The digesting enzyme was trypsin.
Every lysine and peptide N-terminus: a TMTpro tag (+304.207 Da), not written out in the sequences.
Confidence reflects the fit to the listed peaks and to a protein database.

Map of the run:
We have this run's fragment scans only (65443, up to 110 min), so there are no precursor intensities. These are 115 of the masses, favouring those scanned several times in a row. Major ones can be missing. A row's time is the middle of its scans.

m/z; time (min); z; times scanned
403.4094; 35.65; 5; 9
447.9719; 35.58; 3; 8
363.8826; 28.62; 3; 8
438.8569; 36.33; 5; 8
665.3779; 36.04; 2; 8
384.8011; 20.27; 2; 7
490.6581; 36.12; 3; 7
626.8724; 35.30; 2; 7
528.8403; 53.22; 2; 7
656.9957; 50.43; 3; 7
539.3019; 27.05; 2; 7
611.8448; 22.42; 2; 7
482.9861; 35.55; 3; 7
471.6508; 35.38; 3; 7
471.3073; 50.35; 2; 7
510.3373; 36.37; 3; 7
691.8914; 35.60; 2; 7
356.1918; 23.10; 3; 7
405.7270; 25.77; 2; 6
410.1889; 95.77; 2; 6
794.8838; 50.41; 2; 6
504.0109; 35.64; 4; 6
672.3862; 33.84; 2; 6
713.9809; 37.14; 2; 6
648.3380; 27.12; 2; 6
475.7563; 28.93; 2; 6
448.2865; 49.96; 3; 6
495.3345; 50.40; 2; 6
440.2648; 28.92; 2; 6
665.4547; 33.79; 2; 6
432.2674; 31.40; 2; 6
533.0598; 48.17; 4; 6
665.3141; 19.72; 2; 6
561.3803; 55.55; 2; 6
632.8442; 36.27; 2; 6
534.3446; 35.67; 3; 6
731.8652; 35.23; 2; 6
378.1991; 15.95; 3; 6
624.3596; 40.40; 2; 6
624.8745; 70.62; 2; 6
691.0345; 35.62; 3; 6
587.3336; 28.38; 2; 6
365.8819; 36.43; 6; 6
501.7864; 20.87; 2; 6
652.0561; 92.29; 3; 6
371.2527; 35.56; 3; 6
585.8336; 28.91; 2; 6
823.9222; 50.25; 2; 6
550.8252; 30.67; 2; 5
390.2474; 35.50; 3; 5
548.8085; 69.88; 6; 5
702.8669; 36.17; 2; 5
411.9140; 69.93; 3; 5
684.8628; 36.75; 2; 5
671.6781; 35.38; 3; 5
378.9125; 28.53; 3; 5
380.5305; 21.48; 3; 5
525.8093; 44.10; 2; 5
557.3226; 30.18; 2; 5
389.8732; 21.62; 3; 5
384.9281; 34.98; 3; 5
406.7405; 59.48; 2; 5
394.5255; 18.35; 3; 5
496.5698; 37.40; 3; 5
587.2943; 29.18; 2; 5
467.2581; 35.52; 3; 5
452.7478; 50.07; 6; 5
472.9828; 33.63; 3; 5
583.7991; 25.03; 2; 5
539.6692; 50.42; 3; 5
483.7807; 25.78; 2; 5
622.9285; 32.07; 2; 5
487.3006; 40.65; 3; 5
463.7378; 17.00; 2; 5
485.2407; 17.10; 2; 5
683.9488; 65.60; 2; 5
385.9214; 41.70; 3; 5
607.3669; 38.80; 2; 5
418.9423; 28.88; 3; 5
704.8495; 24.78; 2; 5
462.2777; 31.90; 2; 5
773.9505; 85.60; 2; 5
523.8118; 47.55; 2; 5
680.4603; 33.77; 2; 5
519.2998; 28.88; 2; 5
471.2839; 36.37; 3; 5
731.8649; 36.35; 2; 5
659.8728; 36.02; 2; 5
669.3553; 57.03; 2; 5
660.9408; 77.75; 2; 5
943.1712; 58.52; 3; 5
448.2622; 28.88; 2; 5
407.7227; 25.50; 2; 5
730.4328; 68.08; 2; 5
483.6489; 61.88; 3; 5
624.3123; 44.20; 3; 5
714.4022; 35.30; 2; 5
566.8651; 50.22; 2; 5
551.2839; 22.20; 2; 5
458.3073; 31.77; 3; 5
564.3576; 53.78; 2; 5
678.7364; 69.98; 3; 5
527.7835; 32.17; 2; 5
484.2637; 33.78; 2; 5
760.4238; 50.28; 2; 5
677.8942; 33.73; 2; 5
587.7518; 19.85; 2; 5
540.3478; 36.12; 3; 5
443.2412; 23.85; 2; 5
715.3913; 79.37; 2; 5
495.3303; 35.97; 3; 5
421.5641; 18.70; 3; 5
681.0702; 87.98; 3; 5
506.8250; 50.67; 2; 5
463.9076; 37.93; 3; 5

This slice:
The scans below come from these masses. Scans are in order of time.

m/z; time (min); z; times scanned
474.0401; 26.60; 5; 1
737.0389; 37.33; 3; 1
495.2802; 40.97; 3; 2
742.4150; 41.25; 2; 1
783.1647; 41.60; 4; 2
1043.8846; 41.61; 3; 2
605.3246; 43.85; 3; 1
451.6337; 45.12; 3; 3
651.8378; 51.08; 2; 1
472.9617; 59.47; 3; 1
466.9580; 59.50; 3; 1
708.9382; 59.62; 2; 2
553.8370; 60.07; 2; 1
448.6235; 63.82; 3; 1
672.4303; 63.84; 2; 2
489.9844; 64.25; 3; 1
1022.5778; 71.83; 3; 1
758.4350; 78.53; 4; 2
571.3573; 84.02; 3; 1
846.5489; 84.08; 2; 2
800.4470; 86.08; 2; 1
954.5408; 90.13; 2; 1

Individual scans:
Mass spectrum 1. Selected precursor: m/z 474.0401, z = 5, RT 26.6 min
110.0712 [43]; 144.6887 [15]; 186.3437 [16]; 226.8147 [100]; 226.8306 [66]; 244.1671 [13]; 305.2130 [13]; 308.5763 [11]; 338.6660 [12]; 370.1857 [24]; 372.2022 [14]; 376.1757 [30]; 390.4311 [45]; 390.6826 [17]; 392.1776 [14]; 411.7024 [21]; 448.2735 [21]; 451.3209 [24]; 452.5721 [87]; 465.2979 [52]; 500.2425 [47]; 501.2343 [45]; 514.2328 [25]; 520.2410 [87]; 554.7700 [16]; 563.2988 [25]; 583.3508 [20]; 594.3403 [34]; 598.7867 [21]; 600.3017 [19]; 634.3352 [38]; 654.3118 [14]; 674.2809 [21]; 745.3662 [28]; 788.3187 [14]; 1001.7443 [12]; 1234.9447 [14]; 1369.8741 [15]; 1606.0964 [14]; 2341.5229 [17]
Proposed peptide: unknown

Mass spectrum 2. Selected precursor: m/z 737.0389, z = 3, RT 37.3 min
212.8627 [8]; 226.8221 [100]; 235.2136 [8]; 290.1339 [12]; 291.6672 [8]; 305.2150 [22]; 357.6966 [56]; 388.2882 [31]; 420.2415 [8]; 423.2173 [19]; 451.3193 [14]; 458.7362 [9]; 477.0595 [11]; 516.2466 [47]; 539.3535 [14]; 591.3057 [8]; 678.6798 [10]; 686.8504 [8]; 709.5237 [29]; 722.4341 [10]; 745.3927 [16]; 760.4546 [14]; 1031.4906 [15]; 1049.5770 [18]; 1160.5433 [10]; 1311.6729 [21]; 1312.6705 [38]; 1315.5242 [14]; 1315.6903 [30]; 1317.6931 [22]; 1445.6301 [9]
Proposed peptide: HTGNMADEPETKPSS
Posterior probability: 0.99
Lower-ranked matches: none in contention
Assigned peaks: y3 at 290.13 | b3-H2O²⁺ at 291.67 | cleaved tag at 305.22 | b4²⁺ at 357.70 | b5²⁺ at 423.22 | b6²⁺ at 458.74 | b7²⁺ at 516.25 | y4 at 722.43 | int. PETK at 760.45 | b7 at 1031.49 | y7 at 1049.58 | b8 at 1160.54

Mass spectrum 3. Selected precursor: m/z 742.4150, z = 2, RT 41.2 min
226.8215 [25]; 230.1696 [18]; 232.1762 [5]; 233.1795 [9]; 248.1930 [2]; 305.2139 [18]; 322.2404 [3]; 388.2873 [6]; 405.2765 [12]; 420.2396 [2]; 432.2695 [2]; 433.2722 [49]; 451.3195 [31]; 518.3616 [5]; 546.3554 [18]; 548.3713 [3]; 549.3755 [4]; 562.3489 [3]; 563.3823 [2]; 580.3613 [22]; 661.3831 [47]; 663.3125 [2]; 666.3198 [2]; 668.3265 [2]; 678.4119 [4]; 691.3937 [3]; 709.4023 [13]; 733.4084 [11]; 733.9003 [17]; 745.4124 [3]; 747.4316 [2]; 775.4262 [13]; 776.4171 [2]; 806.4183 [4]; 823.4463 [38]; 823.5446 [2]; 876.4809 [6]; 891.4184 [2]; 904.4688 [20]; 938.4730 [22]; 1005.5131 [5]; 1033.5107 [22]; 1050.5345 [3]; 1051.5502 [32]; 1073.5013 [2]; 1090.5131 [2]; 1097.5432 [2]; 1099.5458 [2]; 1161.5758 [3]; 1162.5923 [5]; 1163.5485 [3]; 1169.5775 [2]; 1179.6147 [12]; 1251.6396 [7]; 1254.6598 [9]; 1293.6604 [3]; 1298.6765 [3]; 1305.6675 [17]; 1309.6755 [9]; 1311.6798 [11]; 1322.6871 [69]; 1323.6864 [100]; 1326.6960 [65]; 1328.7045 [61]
Proposed peptide: QLDNEEK
Posterior probability: 0.99
Lower-ranked matches: none in contention
Assigned peaks: cleaved tag at 305.21 | a1 at 405.28 | b1 at 433.27 | y1 at 451.32 | a2 at 518.36 | b2 at 546.36 | y2-H2O at 562.35 | y2 at 580.36 | b3 at 661.38 | y3-H2O at 691.39 | y3 at 709.40 | precursor-H2O²⁺ at 733.41 | precursor-NH3²⁺ at 733.90 | a4 at 747.43 | b4 at 775.43 | y4-NH3 at 806.42 | y4 at 823.45 | b5 at 904.47 | y5 at 938.47 | a6 at 1005.51 | b6 at 1033.51 | y6 at 1051.55

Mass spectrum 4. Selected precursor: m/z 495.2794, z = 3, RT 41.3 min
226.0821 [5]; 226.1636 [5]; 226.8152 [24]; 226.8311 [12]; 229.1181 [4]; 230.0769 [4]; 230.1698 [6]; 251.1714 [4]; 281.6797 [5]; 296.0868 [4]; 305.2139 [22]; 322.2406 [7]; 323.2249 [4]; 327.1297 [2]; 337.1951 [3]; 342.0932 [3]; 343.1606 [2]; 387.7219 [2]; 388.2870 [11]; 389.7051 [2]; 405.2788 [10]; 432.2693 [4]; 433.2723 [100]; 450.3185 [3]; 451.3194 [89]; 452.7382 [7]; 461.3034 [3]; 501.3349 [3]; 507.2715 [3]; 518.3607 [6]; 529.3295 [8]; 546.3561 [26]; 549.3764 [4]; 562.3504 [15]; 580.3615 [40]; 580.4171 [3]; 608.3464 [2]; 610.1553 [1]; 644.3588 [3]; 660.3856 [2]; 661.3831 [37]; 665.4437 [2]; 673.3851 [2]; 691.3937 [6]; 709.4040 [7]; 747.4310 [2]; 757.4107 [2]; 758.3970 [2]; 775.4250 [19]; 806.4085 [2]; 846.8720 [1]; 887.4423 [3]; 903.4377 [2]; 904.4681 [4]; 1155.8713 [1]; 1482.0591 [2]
Same neutral mass as scan 3, at another charge and at about the same time. Recurring here: that scan's b1, b2, b3, b4, b5, y1, y2 and y3.
Proposed peptide: QLDNEEK
Posterior probability: 0.99
Lower-ranked matches: none in contention
Assigned peaks: y1²⁺ at 226.16 | int. LD at 229.12 | int. DN at 230.08 | y2-H2O²⁺ at 281.68 | cleaved tag at 305.21 | int. LDN at 343.16 | a1 at 405.28 | b1 at 433.27 | y1 at 451.32 | a2 at 518.36 | b2-NH3 at 529.33 | b2 at 546.36 | y2-H2O at 562.35 | y2 at 580.36 | b3-NH3 at 644.36 | b3 at 661.38 | y3-H2O at 691.39 | y3 at 709.40 | a4 at 747.43 | b4-H2O at 757.41 | b4-NH3 at 758.40 | b4 at 775.43 | b5-NH3 at 887.44 | b5 at 904.47

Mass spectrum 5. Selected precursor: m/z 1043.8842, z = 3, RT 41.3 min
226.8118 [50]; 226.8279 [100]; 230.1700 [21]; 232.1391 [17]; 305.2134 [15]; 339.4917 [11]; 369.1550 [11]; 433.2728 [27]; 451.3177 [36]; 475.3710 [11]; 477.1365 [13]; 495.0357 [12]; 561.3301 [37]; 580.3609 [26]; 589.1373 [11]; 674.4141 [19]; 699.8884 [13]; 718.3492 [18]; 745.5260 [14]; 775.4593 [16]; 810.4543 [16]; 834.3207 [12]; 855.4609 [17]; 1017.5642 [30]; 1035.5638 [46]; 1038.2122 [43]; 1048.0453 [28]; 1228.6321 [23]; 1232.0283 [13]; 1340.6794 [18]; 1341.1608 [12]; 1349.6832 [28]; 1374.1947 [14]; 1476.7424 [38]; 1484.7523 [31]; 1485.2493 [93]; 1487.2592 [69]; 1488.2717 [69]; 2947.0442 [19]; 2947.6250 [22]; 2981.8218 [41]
Proposed peptide: QQITQNPQRPVN[Deamidated]EQQPQTEEK
Posterior probability: 0.85
Lower-ranked matches: none in contention
Assigned peaks: cleaved tag at 305.21 | b1 at 433.27 | y1 at 451.32 | b2 at 561.33 | y2 at 580.36 | b3 at 674.41 | b9²⁺ at 699.89 | b4 at 775.46 | y4 at 810.45 | b12²⁺ at 855.46 | b6 at 1017.56 | y6 at 1035.56 | precursor-NH3³⁺ at 1038.21 | b15²⁺ at 1048.05 | y18²⁺ at 1228.63 | y20-NH3²⁺ at 1340.68

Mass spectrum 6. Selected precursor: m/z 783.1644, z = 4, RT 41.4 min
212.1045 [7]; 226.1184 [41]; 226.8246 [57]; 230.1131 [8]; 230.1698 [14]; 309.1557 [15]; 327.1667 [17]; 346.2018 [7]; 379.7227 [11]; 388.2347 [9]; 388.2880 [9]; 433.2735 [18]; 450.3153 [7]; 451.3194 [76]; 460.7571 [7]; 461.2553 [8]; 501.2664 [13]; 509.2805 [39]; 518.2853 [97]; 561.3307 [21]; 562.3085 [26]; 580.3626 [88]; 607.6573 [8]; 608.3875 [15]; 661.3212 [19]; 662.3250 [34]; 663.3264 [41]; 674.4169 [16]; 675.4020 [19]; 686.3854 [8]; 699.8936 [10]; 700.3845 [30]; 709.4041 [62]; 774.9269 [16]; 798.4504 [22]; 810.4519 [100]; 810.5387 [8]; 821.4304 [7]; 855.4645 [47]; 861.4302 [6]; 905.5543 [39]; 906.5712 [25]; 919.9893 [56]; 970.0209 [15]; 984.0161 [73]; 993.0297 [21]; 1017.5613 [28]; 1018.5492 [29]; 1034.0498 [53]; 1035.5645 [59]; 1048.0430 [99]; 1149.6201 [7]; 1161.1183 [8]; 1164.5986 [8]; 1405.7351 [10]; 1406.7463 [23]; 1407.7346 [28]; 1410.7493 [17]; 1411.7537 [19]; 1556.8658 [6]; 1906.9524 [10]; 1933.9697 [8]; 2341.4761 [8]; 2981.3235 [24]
Proposed peptide: QQITQNPQ[Deamidated]RPVNEQQPQTEEK
Posterior probability: 0.50
Lower-ranked matches: QQITQN[Deamidated]PQRPVNEQQPQTEEK, probability 0.30; QQITQ[Deamidated]NPQRPVNEQQPQTEEK, probability 0.10; QQITQNPQRPVN[Deamidated]EQQPQTEEK, probability 0.05
Positional isomers that this scan does not fully resolve.
Assigned peaks (best match): int. NP at 212.10 | int. QP at 226.12 | int. TQ at 230.11 | int. PQT-H2O at 309.16 | int. PQT at 327.17 | y3-H2O²⁺ at 346.20 | b1 at 433.27 | y1 at 451.32 | y5-H2O²⁺ at 460.76 | y5-H2O²⁺ 13C at 461.26 | y6-H2O²⁺ at 509.28 | y6²⁺ at 518.29 | b2 at 561.33 | y2 at 580.36 | b3 at 674.42 | b9²⁺ at 700.38 | y3 at 709.40 | b11²⁺ at 798.45 | y4 at 810.45 | b12²⁺ at 855.46 | b13²⁺ at 919.99 | b14²⁺ at 984.02 | b6 at 1017.56 | y6 at 1035.56 | b15²⁺ at 1048.04

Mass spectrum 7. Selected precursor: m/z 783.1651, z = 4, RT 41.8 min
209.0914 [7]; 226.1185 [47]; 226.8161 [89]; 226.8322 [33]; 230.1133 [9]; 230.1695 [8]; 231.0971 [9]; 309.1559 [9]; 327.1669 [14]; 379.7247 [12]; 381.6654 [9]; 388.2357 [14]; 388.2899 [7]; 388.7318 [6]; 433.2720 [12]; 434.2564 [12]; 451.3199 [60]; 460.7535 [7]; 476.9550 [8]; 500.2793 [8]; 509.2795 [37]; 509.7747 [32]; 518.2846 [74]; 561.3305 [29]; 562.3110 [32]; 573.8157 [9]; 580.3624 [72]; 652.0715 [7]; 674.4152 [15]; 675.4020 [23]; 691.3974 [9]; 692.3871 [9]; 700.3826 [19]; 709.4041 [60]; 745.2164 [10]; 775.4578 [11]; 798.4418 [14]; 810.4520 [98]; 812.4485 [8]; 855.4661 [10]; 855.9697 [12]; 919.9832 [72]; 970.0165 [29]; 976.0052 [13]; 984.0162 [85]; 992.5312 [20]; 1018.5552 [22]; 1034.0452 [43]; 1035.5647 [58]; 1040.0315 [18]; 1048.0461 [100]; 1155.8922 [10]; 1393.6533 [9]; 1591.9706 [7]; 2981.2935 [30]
Same neutral mass as scan 5, in a different charge state. A modification may sit on another residue here, which would move the fragments between the two sites. Shared peaks include that scan's b3, b4, b12²⁺, b15²⁺, y1, y2, y4 and y6.
Proposed peptide: QQITQN[Deamidated]PQRPVNEQQPQTEEK
Posterior probability: 0.70
Lower-ranked matches: QQITQ[Deamidated]NPQRPVNEQQPQTEEK, probability 0.25
Positional isomers that this scan does not fully resolve.
Assigned peaks (best match): int. PQ at 226.12 | int. TQ at 230.11 | int. TE at 231.10 | int. PQT-H2O at 309.16 | int. PQT at 327.17 | b1 at 433.27 | y1 at 451.32 | y5-H2O²⁺ at 460.75 | y6-H2O²⁺ at 509.28 | y6-NH3²⁺ at 509.77 | y6²⁺ at 518.28 | b2 at 561.33 | y2 at 580.36 | b3 at 674.42 | y3-H2O at 691.40 | int. PQRPVN at 692.39 | b9²⁺ at 700.38 | y3 at 709.40 | b4 at 775.46 | b11²⁺ at 798.44 | y4 at 810.45 | b12²⁺ at 855.47 | b12²⁺ 13C at 855.97 | b13²⁺ at 919.98 | b14²⁺ at 984.02 | b6 at 1018.56 | y6 at 1035.56 | b15²⁺ at 1048.05

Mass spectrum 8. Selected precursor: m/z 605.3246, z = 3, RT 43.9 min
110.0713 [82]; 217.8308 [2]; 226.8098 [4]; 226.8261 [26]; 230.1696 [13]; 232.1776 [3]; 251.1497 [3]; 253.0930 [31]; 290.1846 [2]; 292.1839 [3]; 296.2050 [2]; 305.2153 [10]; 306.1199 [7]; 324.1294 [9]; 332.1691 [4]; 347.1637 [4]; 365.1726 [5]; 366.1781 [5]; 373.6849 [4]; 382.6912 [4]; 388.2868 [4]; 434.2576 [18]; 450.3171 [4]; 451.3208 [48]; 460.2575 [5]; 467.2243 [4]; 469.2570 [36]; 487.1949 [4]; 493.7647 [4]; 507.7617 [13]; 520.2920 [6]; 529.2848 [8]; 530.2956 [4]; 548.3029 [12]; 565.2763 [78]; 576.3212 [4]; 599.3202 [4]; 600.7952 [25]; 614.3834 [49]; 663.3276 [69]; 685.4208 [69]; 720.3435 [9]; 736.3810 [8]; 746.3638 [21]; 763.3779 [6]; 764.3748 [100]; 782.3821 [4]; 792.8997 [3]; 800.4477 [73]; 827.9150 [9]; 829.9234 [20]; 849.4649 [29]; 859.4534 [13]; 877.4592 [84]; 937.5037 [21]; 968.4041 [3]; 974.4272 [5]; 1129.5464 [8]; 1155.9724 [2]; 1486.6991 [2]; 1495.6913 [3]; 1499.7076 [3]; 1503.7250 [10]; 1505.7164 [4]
Proposed peptide: ENDTLHDAYK
Posterior probability: 0.99
Lower-ranked matches: none in contention
Assigned peaks: imm. H at 110.07 | int. LH at 251.15 | int. HD at 253.09 | cleaved tag at 305.22 | int. HDA at 324.13 | int. LHD at 366.18 | b1 at 434.26 | y1 at 451.32 | int. DTLH at 467.22 | y5²⁺ at 469.26 | int. HDAY at 487.19 | b6²⁺ at 507.76 | b2 at 548.30 | b7²⁺ at 565.28 | y7²⁺ at 576.32 | precursor-H2O³⁺ at 599.32 | b8²⁺ at 600.80 | y2 at 614.38 | b3 at 663.33 | y3 at 685.42 | a4 at 736.38 | b4-H2O at 746.36 | b4 at 764.37 | y4 at 800.45 | a5 at 849.46 | b5-H2O at 859.45 | b5 at 877.46 | y5 at 937.50 | b7 at 1129.55

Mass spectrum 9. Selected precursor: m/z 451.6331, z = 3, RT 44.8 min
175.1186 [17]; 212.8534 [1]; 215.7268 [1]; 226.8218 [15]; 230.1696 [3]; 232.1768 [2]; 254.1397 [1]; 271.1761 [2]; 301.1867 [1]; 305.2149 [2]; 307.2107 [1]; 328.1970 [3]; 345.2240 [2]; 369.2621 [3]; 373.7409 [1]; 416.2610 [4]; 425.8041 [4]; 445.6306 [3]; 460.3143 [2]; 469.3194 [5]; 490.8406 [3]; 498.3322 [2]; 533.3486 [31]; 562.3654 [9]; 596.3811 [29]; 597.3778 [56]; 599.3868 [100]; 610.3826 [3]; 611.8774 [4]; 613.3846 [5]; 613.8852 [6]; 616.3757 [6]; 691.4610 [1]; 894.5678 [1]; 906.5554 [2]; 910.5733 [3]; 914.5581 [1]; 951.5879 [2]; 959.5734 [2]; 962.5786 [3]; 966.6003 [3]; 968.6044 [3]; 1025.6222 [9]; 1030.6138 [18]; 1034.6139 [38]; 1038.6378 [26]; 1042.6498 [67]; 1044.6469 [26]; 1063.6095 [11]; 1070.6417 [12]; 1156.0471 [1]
Proposed peptide: KISAGIR
Posterior probability: 0.90
Lower-ranked matches: none in contention
Assigned peaks: y1 at 175.12 | y2-NH3 at 271.18 | cleaved tag at 305.21 | y3-NH3 at 328.20 | y3 at 345.22 | b1²⁺ at 369.26 | y4 at 416.26 | b2²⁺ at 425.80 | precursor-H2O³⁺ at 445.63 | b3-H2O²⁺ at 460.31 | b3²⁺ at 469.32 | b5²⁺ at 533.35 | y6 at 616.38

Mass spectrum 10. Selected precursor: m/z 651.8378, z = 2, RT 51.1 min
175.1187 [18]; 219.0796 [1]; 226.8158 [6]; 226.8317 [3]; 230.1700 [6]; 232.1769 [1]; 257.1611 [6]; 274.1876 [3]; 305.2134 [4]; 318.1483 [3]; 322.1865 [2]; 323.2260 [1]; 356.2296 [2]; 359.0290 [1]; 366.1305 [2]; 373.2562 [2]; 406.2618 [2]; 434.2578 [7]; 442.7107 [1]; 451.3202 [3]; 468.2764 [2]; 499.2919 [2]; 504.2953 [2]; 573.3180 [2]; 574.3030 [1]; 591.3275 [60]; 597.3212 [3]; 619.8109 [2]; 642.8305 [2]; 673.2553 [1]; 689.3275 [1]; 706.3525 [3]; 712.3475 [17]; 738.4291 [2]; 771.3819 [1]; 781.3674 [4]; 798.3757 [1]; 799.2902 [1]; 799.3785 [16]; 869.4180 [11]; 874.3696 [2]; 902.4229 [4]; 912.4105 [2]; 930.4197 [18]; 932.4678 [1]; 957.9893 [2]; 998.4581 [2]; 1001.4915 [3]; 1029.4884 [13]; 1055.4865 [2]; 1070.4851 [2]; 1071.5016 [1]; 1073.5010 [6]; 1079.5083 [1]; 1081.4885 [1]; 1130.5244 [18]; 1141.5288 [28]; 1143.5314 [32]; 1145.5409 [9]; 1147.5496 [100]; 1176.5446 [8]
Proposed peptide: EYDSMVVR
Posterior probability: 0.99
Lower-ranked matches: none in contention
Assigned peaks: y1 at 175.12 | int. SM at 219.08 | y2-NH3 at 257.16 | y2 at 274.19 | cleaved tag at 305.21 | int. SMV at 318.15 | y3-NH3 at 356.23 | int. YDS at 366.13 | y3 at 373.26 | a1 at 406.26 | b1 at 434.26 | y4 at 504.30 | y5-H2O at 573.32 | y5-NH3 at 574.30 | y5 at 591.33 | b2 at 597.32 | precursor-H2O²⁺ at 642.83 | y6-NH3 at 689.33 | y6 at 706.35 | b3 at 712.35 | a4 at 771.38 | b4-H2O at 781.37 | b4 at 799.38 | y7 at 869.42 | a5 at 902.42 | b5-H2O at 912.41 | b5 at 930.42 | a6 at 1001.49 | b6 at 1029.49

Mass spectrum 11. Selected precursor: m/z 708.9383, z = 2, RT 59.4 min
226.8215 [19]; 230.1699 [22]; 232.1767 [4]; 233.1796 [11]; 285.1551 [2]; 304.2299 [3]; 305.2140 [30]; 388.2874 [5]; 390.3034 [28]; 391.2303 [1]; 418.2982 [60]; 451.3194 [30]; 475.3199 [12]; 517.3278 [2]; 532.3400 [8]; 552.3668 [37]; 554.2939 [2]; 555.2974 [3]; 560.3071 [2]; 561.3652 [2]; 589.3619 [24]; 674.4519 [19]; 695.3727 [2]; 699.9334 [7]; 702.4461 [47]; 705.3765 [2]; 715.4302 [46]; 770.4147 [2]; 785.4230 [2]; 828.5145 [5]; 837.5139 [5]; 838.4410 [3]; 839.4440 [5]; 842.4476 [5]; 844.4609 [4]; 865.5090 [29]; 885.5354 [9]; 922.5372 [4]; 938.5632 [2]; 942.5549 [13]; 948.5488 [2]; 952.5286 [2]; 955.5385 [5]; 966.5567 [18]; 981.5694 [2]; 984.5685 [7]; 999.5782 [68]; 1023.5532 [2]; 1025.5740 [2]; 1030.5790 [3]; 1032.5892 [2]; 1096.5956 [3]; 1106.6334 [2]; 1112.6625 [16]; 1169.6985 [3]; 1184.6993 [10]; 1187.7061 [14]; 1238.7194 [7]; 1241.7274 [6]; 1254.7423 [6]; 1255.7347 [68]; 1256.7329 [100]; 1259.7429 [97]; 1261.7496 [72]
Proposed peptide: IGGGIYTK
Posterior probability: 0.99
Lower-ranked matches: none in contention
Assigned peaks: int. GGGI at 285.16 | cleaved tag at 305.21 | a1 at 390.30 | b1 at 418.30 | y1 at 451.32 | b2 at 475.32 | b3 at 532.34 | y2 at 552.37 | a4 at 561.37 | b4 at 589.36 | a5 at 674.45 | precursor-H2O²⁺ at 699.93 | b5 at 702.45 | y3 at 715.43 | y4 at 828.51 | a6 at 837.51 | b6 at 865.51 | y5 at 885.54 | a7 at 938.56 | y6 at 942.55 | b7-H2O at 948.55 | b7 at 966.56 | y7-H2O at 981.57 | y7 at 999.58

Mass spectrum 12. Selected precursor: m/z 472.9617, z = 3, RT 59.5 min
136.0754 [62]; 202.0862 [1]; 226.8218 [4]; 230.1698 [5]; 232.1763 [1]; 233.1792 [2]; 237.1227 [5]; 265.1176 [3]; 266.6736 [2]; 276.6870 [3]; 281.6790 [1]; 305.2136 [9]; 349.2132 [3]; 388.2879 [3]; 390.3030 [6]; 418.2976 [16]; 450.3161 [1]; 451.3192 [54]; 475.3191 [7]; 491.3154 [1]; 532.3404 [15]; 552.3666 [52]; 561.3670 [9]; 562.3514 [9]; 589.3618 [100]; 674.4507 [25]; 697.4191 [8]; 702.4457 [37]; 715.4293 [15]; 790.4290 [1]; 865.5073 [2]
Same neutral mass as scan 11, in a different charge state and at about the same time. Recurring here: that scan's b2, b3, b4, b5, b6, y1, y2 and y3.
Proposed peptide: IGGGIYTK
Posterior probability: 0.99
Lower-ranked matches: none in contention
Assigned peaks: imm. Y at 136.08 | int. YT-CO at 237.12 | int. YT at 265.12 | y2²⁺ at 276.69 | cleaved tag at 305.21 | y3-H2O²⁺ at 349.21 | a1 at 390.30 | b1 at 418.30 | y1 at 451.32 | b2 at 475.32 | b3 at 532.34 | y2 at 552.37 | a4 at 561.37 | b4 at 589.36 | a5 at 674.45 | y3-H2O at 697.42 | b5 at 702.45 | y3 at 715.43 | b6 at 865.51

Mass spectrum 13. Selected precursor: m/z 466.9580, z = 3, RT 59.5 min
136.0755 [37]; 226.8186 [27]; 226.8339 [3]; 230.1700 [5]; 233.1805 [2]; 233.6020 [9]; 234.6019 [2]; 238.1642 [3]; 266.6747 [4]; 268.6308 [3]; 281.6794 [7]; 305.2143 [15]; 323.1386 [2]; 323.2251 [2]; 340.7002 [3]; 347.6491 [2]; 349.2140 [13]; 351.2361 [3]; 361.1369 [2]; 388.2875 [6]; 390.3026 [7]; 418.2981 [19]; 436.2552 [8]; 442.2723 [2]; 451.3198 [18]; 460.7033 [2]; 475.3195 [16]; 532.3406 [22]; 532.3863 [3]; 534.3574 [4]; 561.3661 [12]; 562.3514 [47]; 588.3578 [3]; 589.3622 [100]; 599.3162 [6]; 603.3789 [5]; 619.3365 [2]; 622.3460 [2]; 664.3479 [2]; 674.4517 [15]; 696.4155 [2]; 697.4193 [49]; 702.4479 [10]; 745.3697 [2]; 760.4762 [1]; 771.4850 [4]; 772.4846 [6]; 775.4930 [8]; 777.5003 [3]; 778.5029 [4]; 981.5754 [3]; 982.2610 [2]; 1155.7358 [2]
Compared with scan 11, the neutral mass is about 18.01 Da lighter. The peaks in common include scan 11's b1, b2, b3, b4, b5 and y1. Shifted by that mass: that scan's y2 to 534.36, y3 to 697.42, y7 to 981.58.
Proposed peptide: IGGGIYT[Dehydrated]K
Posterior probability: 0.90
Lower-ranked matches: none in contention
Assigned peaks: imm. Y at 136.08 | cleaved tag at 305.21 | y3-NH3²⁺ at 340.70 | y3²⁺ at 349.21 | a1 at 390.30 | b1 at 418.30 | y1 at 451.32 | b2 at 475.32 | b3 at 532.34 | y2 at 534.36 | a4 at 561.37 | b4 at 589.36 | a5 at 674.45 | y3 at 697.42 | b5 at 702.45 | y7 at 981.58

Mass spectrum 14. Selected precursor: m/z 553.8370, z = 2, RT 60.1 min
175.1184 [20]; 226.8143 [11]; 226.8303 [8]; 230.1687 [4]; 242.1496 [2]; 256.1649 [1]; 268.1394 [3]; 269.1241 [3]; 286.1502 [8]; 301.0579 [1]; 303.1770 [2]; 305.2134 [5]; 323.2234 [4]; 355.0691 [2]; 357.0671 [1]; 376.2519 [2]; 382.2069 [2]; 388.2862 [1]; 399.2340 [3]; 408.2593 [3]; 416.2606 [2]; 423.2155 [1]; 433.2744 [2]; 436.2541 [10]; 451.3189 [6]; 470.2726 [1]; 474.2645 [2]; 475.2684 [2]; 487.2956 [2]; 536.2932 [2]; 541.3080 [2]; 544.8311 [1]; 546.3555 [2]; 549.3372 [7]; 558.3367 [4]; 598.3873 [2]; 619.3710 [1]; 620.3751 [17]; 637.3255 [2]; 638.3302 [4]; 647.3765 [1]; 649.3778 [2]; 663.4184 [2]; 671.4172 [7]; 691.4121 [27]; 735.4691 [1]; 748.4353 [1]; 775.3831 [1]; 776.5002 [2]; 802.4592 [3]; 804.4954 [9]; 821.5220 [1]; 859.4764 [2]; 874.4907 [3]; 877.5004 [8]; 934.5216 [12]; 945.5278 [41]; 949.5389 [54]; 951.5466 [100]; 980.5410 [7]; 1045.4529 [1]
Proposed peptide: MIAALQR
Posterior probability: 0.99
Lower-ranked matches: none in contention
Assigned peaks: y1 at 175.12 | int. IAA at 256.16 | y2-NH3 at 286.15 | y2 at 303.18 | cleaved tag at 305.21 | y3-NH3 at 399.23 | a1 at 408.26 | y3 at 416.26 | b1 at 436.25 | y4-NH3 at 470.27 | y4 at 487.30 | y5-NH3 at 541.31 | precursor-H2O²⁺ at 544.83 | b2 at 549.34 | y5 at 558.34 | b3 at 620.38 | a4 at 663.42 | y6 at 671.42 | b4 at 691.41 | a5 at 776.50 | b5 at 804.50

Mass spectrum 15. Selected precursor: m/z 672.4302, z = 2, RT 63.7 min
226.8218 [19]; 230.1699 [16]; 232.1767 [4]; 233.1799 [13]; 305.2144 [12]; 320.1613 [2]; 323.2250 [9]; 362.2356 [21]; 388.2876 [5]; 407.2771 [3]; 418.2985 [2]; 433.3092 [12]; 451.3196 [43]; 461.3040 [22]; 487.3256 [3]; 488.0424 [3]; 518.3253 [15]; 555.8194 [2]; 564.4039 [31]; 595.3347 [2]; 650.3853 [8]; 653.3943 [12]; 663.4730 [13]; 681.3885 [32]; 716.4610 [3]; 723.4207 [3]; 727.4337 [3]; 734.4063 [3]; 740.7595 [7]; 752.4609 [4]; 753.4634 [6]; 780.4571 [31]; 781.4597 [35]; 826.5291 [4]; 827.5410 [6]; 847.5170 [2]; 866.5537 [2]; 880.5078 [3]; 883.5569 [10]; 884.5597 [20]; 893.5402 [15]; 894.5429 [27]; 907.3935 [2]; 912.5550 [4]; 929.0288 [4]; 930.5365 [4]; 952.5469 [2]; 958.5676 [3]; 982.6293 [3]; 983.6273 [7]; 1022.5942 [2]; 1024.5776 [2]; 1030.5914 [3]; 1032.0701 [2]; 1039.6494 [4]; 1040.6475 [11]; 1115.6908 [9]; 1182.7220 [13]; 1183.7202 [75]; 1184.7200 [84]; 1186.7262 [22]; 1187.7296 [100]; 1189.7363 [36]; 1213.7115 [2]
Proposed peptide: GVGYVLK
Posterior probability: 0.99
Lower-ranked matches: none in contention
Assigned peaks: cleaved tag at 305.21 | int. VGY at 320.16 | b1 at 362.24 | a2 at 433.31 | y1 at 451.32 | b2 at 461.30 | b3 at 518.33 | y2 at 564.40 | a4 at 653.39 | y3 at 663.47 | b4 at 681.39 | a5 at 752.46 | b5 at 780.46 | y4 at 826.53 | y5 at 883.56 | b6 at 893.54 | y6 at 982.63

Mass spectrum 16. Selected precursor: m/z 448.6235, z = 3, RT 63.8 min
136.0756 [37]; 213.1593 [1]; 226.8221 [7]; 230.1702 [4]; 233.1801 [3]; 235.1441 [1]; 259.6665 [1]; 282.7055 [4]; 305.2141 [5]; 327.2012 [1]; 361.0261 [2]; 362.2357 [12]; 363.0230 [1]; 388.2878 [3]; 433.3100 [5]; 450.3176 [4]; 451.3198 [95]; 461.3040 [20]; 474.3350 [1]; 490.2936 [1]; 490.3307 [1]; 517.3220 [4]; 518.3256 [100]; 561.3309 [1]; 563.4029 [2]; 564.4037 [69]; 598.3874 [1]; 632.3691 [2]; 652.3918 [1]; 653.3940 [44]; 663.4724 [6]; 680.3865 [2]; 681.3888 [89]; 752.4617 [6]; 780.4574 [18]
The same neutral mass as scan 15, in a different charge state and at about the same time. Shared peaks include that scan's b1, b2, b3, b4, b5, y1, y2 and y3.
Proposed peptide: GVGYVLK
Posterior probability: 0.99
Lower-ranked matches: none in contention
Assigned peaks: imm. Y at 136.08 | int. VL at 213.16 | y2²⁺ at 282.71 | cleaved tag at 305.21 | b1 at 362.24 | a2 at 433.31 | y1 at 451.32 | b2 at 461.30 | a3 at 490.33 | b3 at 518.33 | y2 at 564.40 | a4 at 653.39 | y3 at 663.47 | b4 at 681.39 | a5 at 752.46 | b5 at 780.46

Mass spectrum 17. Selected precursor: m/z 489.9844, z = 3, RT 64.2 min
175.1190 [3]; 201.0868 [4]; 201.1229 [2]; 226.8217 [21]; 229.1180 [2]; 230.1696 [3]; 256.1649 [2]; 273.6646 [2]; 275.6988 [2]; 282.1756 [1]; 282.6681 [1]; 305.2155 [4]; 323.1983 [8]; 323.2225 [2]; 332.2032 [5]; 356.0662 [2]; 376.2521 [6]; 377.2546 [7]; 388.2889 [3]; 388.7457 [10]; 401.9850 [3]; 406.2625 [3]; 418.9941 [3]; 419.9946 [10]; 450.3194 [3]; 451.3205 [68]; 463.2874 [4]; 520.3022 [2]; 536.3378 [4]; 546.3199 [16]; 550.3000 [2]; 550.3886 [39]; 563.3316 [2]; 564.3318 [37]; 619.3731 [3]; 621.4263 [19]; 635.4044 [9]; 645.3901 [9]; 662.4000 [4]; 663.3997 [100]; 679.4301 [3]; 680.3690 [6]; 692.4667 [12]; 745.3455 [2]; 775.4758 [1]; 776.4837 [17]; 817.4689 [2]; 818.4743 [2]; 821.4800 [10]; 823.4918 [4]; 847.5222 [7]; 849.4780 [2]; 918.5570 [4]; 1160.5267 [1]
Proposed peptide: TGTVLAAVK
Posterior probability: 0.99
Lower-ranked matches: none in contention
Assigned peaks: int. TV at 201.12 | int. LAA at 256.16 | y2²⁺ at 275.70 | cleaved tag at 305.22 | b1 at 406.26 | y1 at 451.32 | b2 at 463.29 | a3 at 536.34 | b3-H2O at 546.32 | y2 at 550.39 | b3 at 564.33 | y3 at 621.43 | a4 at 635.40 | b4-H2O at 645.39 | b4 at 663.40 | y4 at 692.47 | b5 at 776.48 | b6 at 847.52 | b7 at 918.56

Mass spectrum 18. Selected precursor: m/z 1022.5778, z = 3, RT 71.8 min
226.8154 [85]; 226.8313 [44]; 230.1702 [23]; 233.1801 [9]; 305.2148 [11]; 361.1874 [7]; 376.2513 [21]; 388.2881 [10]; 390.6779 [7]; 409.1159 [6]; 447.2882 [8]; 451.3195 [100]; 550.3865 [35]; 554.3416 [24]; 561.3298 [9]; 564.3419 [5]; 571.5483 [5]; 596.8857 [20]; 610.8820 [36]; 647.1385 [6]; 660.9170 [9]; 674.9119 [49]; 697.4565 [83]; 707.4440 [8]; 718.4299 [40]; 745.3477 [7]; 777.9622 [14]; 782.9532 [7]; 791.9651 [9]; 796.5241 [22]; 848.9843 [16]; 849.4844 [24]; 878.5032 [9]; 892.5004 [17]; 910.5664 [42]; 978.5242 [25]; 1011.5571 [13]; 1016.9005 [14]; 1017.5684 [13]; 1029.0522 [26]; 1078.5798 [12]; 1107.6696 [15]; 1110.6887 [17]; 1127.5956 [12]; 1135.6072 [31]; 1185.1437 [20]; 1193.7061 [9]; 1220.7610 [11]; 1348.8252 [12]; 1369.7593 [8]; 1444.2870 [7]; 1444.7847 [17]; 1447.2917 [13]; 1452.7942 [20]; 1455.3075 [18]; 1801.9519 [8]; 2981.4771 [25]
Proposed peptide: AANKNIQSFNSGDTVNVFVK
Posterior probability: 0.99
Lower-ranked matches: none in contention
Assigned peaks: cleaved tag at 305.21 | int. NVF at 361.19 | b1 at 376.25 | b2 at 447.29 | y1 at 451.32 | y2 at 550.39 | b5²⁺ at 554.34 | b3 at 561.33 | b6²⁺ at 610.88 | b7²⁺ at 674.91 | y3 at 697.46 | b8²⁺ at 718.43 | b9-H2O²⁺ at 782.95 | b9²⁺ at 791.97 | y4 at 796.52 | b10²⁺ at 848.98 | b10²⁺ 13C at 849.48 | b11²⁺ at 892.50 | y5 at 910.57 | b13²⁺ at 978.52 | precursor-NH3³⁺ at 1016.90 | b14²⁺ at 1029.05 | b15²⁺ at 1078.58 | b5 at 1107.67 | y7 at 1110.69 | b16²⁺ at 1135.61 | b17²⁺ at 1185.14 | b6 at 1220.76 | b7 at 1348.83 | y10 at 1369.76

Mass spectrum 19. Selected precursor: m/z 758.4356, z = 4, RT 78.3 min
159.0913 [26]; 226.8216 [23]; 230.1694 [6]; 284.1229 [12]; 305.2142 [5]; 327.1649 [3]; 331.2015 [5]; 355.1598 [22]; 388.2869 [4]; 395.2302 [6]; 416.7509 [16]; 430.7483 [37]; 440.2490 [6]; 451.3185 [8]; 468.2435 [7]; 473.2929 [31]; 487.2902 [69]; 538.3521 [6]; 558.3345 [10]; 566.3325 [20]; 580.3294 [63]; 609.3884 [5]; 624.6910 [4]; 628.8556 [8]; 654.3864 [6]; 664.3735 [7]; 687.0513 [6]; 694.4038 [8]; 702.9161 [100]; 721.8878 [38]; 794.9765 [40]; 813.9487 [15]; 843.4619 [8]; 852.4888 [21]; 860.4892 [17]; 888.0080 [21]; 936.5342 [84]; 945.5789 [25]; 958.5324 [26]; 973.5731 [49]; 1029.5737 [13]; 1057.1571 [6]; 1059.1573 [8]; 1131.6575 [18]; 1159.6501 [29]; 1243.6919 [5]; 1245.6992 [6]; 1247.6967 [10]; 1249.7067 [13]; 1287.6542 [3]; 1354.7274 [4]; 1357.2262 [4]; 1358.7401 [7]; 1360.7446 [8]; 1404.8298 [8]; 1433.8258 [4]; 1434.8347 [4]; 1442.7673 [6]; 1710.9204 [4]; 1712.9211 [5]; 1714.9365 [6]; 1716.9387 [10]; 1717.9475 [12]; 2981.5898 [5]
Proposed peptide: RAEQAIWPADALPGIRPQFASK
Posterior probability: 0.99
Lower-ranked matches: none in contention
Assigned peaks: imm. W at 159.09 | int. PAD at 284.12 | cleaved tag at 305.21 | b3²⁺ at 331.20 | int. PADA at 355.16 | b4²⁺ at 395.23 | b5²⁺ at 430.75 | y1 at 451.32 | int. PADAL at 468.24 | b6²⁺ at 487.29 | y2 at 538.35 | b7²⁺ at 580.33 | y3 at 609.39 | y15³⁺ at 624.69 | b8²⁺ at 628.86 | y9²⁺ at 654.39 | b9²⁺ at 664.37 | y10-NH3²⁺ at 694.40 | y10²⁺ at 702.92 | b10²⁺ at 721.89 | y12²⁺ at 794.98 | b12²⁺ at 813.95 | b5-NH3 at 843.46 | y13²⁺ at 852.49 | b5 at 860.49 | y14²⁺ at 888.01 | y15²⁺ at 936.53 | a6 at 945.58 | b6 at 973.57 | y16²⁺ at 1029.57 | a7 at 1131.66 | b7 at 1159.65 | y10 at 1404.83 | b10 at 1442.77

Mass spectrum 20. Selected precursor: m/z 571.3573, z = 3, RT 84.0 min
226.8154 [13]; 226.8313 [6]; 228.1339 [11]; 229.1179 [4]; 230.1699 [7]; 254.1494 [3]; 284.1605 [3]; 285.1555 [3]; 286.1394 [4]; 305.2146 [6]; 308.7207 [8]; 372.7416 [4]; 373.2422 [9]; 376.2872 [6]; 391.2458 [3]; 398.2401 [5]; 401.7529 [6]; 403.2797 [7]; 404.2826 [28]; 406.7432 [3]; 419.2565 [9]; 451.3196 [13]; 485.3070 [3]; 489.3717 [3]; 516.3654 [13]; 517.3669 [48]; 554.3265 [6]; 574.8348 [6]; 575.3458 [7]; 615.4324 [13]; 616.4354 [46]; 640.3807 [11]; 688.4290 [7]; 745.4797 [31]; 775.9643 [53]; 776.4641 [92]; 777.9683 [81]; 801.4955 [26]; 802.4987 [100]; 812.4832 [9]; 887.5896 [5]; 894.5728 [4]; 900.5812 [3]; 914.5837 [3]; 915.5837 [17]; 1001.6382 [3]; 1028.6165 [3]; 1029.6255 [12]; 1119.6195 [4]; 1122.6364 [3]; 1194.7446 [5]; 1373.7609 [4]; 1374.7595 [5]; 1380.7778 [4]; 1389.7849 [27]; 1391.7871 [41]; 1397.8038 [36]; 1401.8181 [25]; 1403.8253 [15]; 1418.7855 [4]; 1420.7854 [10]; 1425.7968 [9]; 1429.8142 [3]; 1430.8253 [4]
Proposed peptide: NVGLVLPELK, carrying a sodium ion in place of a proton (+21.982 Da) at an undetermined site
Posterior probability: 0.40
Lower-ranked matches: none in contention
Assigned peaks: cleaved tag at 305.21 | y4²⁺ at 406.74 | b1 at 419.26 | y1 at 451.32 | b3 at 575.35 | b4 at 688.43 | y4 at 812.48 | b6 at 900.58 | y8 at 1194.74

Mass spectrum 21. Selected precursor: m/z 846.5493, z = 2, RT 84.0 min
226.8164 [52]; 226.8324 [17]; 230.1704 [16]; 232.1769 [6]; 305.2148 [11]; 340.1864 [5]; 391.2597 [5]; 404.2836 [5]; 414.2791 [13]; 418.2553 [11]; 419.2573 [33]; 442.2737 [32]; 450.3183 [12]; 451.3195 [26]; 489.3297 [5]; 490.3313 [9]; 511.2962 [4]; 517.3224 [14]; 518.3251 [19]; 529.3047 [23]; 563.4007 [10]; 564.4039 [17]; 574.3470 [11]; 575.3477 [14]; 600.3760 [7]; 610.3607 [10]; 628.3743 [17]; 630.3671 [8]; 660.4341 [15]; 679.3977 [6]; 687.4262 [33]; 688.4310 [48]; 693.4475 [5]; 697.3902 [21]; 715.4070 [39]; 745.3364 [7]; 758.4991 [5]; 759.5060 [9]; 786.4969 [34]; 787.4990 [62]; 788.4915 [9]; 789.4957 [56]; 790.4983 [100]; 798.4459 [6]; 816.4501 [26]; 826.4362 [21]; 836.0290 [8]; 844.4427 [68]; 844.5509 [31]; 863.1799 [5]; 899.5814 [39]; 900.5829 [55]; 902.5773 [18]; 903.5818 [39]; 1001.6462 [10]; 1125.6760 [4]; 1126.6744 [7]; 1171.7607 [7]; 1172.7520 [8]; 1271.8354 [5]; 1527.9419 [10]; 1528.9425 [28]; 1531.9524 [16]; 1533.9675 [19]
Proposed peptide: NVGLVLPELK via the M+2 peak
Posterior probability: 0.90
Lower-ranked matches: none in contention
Assigned peaks: cleaved tag at 305.21 | int. LPE at 340.19 | a1 at 391.26 | b1 at 419.26 | y1 at 451.32 | a2 at 490.33 | b2 at 518.33 | y2 at 564.40 | b3 at 575.35 | a4 at 660.43 | b4 at 688.43 | y3 at 693.45 | a5 at 759.51 | b5 at 787.50 | y4 at 790.50 | b6 at 900.58 | y5 at 903.58 | b8 at 1126.67 | y8 at 1172.75 | y9 at 1271.84

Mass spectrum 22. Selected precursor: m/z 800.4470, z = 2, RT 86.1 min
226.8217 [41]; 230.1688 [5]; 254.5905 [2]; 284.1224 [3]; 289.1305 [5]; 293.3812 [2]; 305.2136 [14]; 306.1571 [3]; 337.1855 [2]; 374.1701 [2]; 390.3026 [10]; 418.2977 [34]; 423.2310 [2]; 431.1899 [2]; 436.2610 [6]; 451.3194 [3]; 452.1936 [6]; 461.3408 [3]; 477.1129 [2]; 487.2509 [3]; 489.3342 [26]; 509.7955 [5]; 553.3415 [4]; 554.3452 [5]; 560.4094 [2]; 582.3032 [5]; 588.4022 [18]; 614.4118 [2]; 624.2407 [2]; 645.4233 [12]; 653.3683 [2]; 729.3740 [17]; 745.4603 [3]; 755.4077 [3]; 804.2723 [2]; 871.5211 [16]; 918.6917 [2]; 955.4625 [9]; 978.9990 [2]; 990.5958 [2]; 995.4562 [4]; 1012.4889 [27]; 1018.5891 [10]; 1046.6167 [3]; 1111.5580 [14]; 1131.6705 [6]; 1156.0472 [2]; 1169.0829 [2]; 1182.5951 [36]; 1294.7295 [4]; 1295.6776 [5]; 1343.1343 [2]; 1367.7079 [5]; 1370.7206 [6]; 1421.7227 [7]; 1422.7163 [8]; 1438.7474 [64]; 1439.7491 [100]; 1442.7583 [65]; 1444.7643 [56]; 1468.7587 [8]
Proposed peptide: LAVGPEFLYMR
Posterior probability: 0.99
Lower-ranked matches: none in contention
Assigned peaks: int. GPE at 284.12 | y2-NH3 at 289.13 | cleaved tag at 305.21 | y2 at 306.16 | int. PEF at 374.17 | a1 at 390.30 | b1 at 418.30 | int. GPEF at 431.19 | y3-NH3 at 452.19 | a2 at 461.34 | int. PEFL at 487.25 | b2 at 489.33 | a3 at 560.41 | y4 at 582.30 | b3 at 588.40 | b4 at 645.42 | y5 at 729.37 | b6 at 871.52 | y7 at 955.46 | a7 at 990.60 | y8-NH3 at 995.46 | y8 at 1012.49 | b7 at 1018.59 | y9 at 1111.56 | b8 at 1131.67 | y10 at 1182.60 | b9 at 1294.73

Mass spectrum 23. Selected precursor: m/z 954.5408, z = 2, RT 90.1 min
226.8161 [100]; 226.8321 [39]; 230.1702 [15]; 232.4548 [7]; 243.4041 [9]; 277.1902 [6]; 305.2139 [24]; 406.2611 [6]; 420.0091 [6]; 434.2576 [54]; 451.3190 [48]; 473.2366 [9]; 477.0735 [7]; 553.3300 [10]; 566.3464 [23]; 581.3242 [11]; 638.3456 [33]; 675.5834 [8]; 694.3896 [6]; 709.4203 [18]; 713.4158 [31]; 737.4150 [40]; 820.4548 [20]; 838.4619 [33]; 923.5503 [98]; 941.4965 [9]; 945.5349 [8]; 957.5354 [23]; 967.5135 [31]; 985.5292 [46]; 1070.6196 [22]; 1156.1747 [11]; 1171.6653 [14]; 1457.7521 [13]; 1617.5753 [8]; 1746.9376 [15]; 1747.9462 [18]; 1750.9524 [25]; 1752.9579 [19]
Proposed peptide: EFGVTFPLFDK
Posterior probability: 0.99
Lower-ranked matches: none in contention
Assigned peaks: cleaved tag at 305.21 | a1 at 406.26 | b1 at 434.26 | y1 at 451.32 | int. PLFD at 473.24 | a2 at 553.33 | y2 at 566.35 | b2 at 581.32 | b3 at 638.35 | a4 at 709.42 | y3 at 713.42 | b4 at 737.42 | b5-H2O at 820.45 | b5 at 838.46 | y5 at 923.55 | precursor-H2O²⁺ at 945.53 | a6 at 957.54 | b6-H2O at 967.51 | b6 at 985.53 | y6 at 1070.62 | y7 at 1171.67 | b10 at 1457.75

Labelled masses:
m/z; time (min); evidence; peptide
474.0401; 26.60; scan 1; not assigned
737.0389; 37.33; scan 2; HTGNMADEPETKPSS
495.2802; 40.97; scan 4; QLDNEEK
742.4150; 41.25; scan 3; QLDNEEK
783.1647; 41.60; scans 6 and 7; QQITQN[Deamidated]PQRPVNEQQPQTEEK (site uncertain)
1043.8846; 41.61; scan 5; QQITQNPQRPVN[Deamidated]EQQPQTEEK
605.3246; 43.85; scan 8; ENDTLHDAYK
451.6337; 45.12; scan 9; KISAGIR
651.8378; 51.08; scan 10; EYDSMVVR
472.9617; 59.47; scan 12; IGGGIYTK
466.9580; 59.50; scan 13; IGGGIYT[Dehydrated]K
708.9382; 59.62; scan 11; IGGGIYTK
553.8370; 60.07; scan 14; MIAALQR
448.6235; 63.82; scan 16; GVGYVLK
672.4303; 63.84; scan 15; GVGYVLK
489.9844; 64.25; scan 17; TGTVLAAVK
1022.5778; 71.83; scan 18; AANKNIQSFNSGDTVNVFVK
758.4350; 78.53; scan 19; RAEQAIWPADALPGIRPQFASK
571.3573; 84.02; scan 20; NVGLVLPELK and a sodium ion in place of a proton (+21.982 Da), position not fixed by the fragments (only a guess)
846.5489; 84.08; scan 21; NVGLVLPELK via the M+2 peak
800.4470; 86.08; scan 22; LAVGPEFLYMR
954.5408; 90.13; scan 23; EFGVTFPLFDK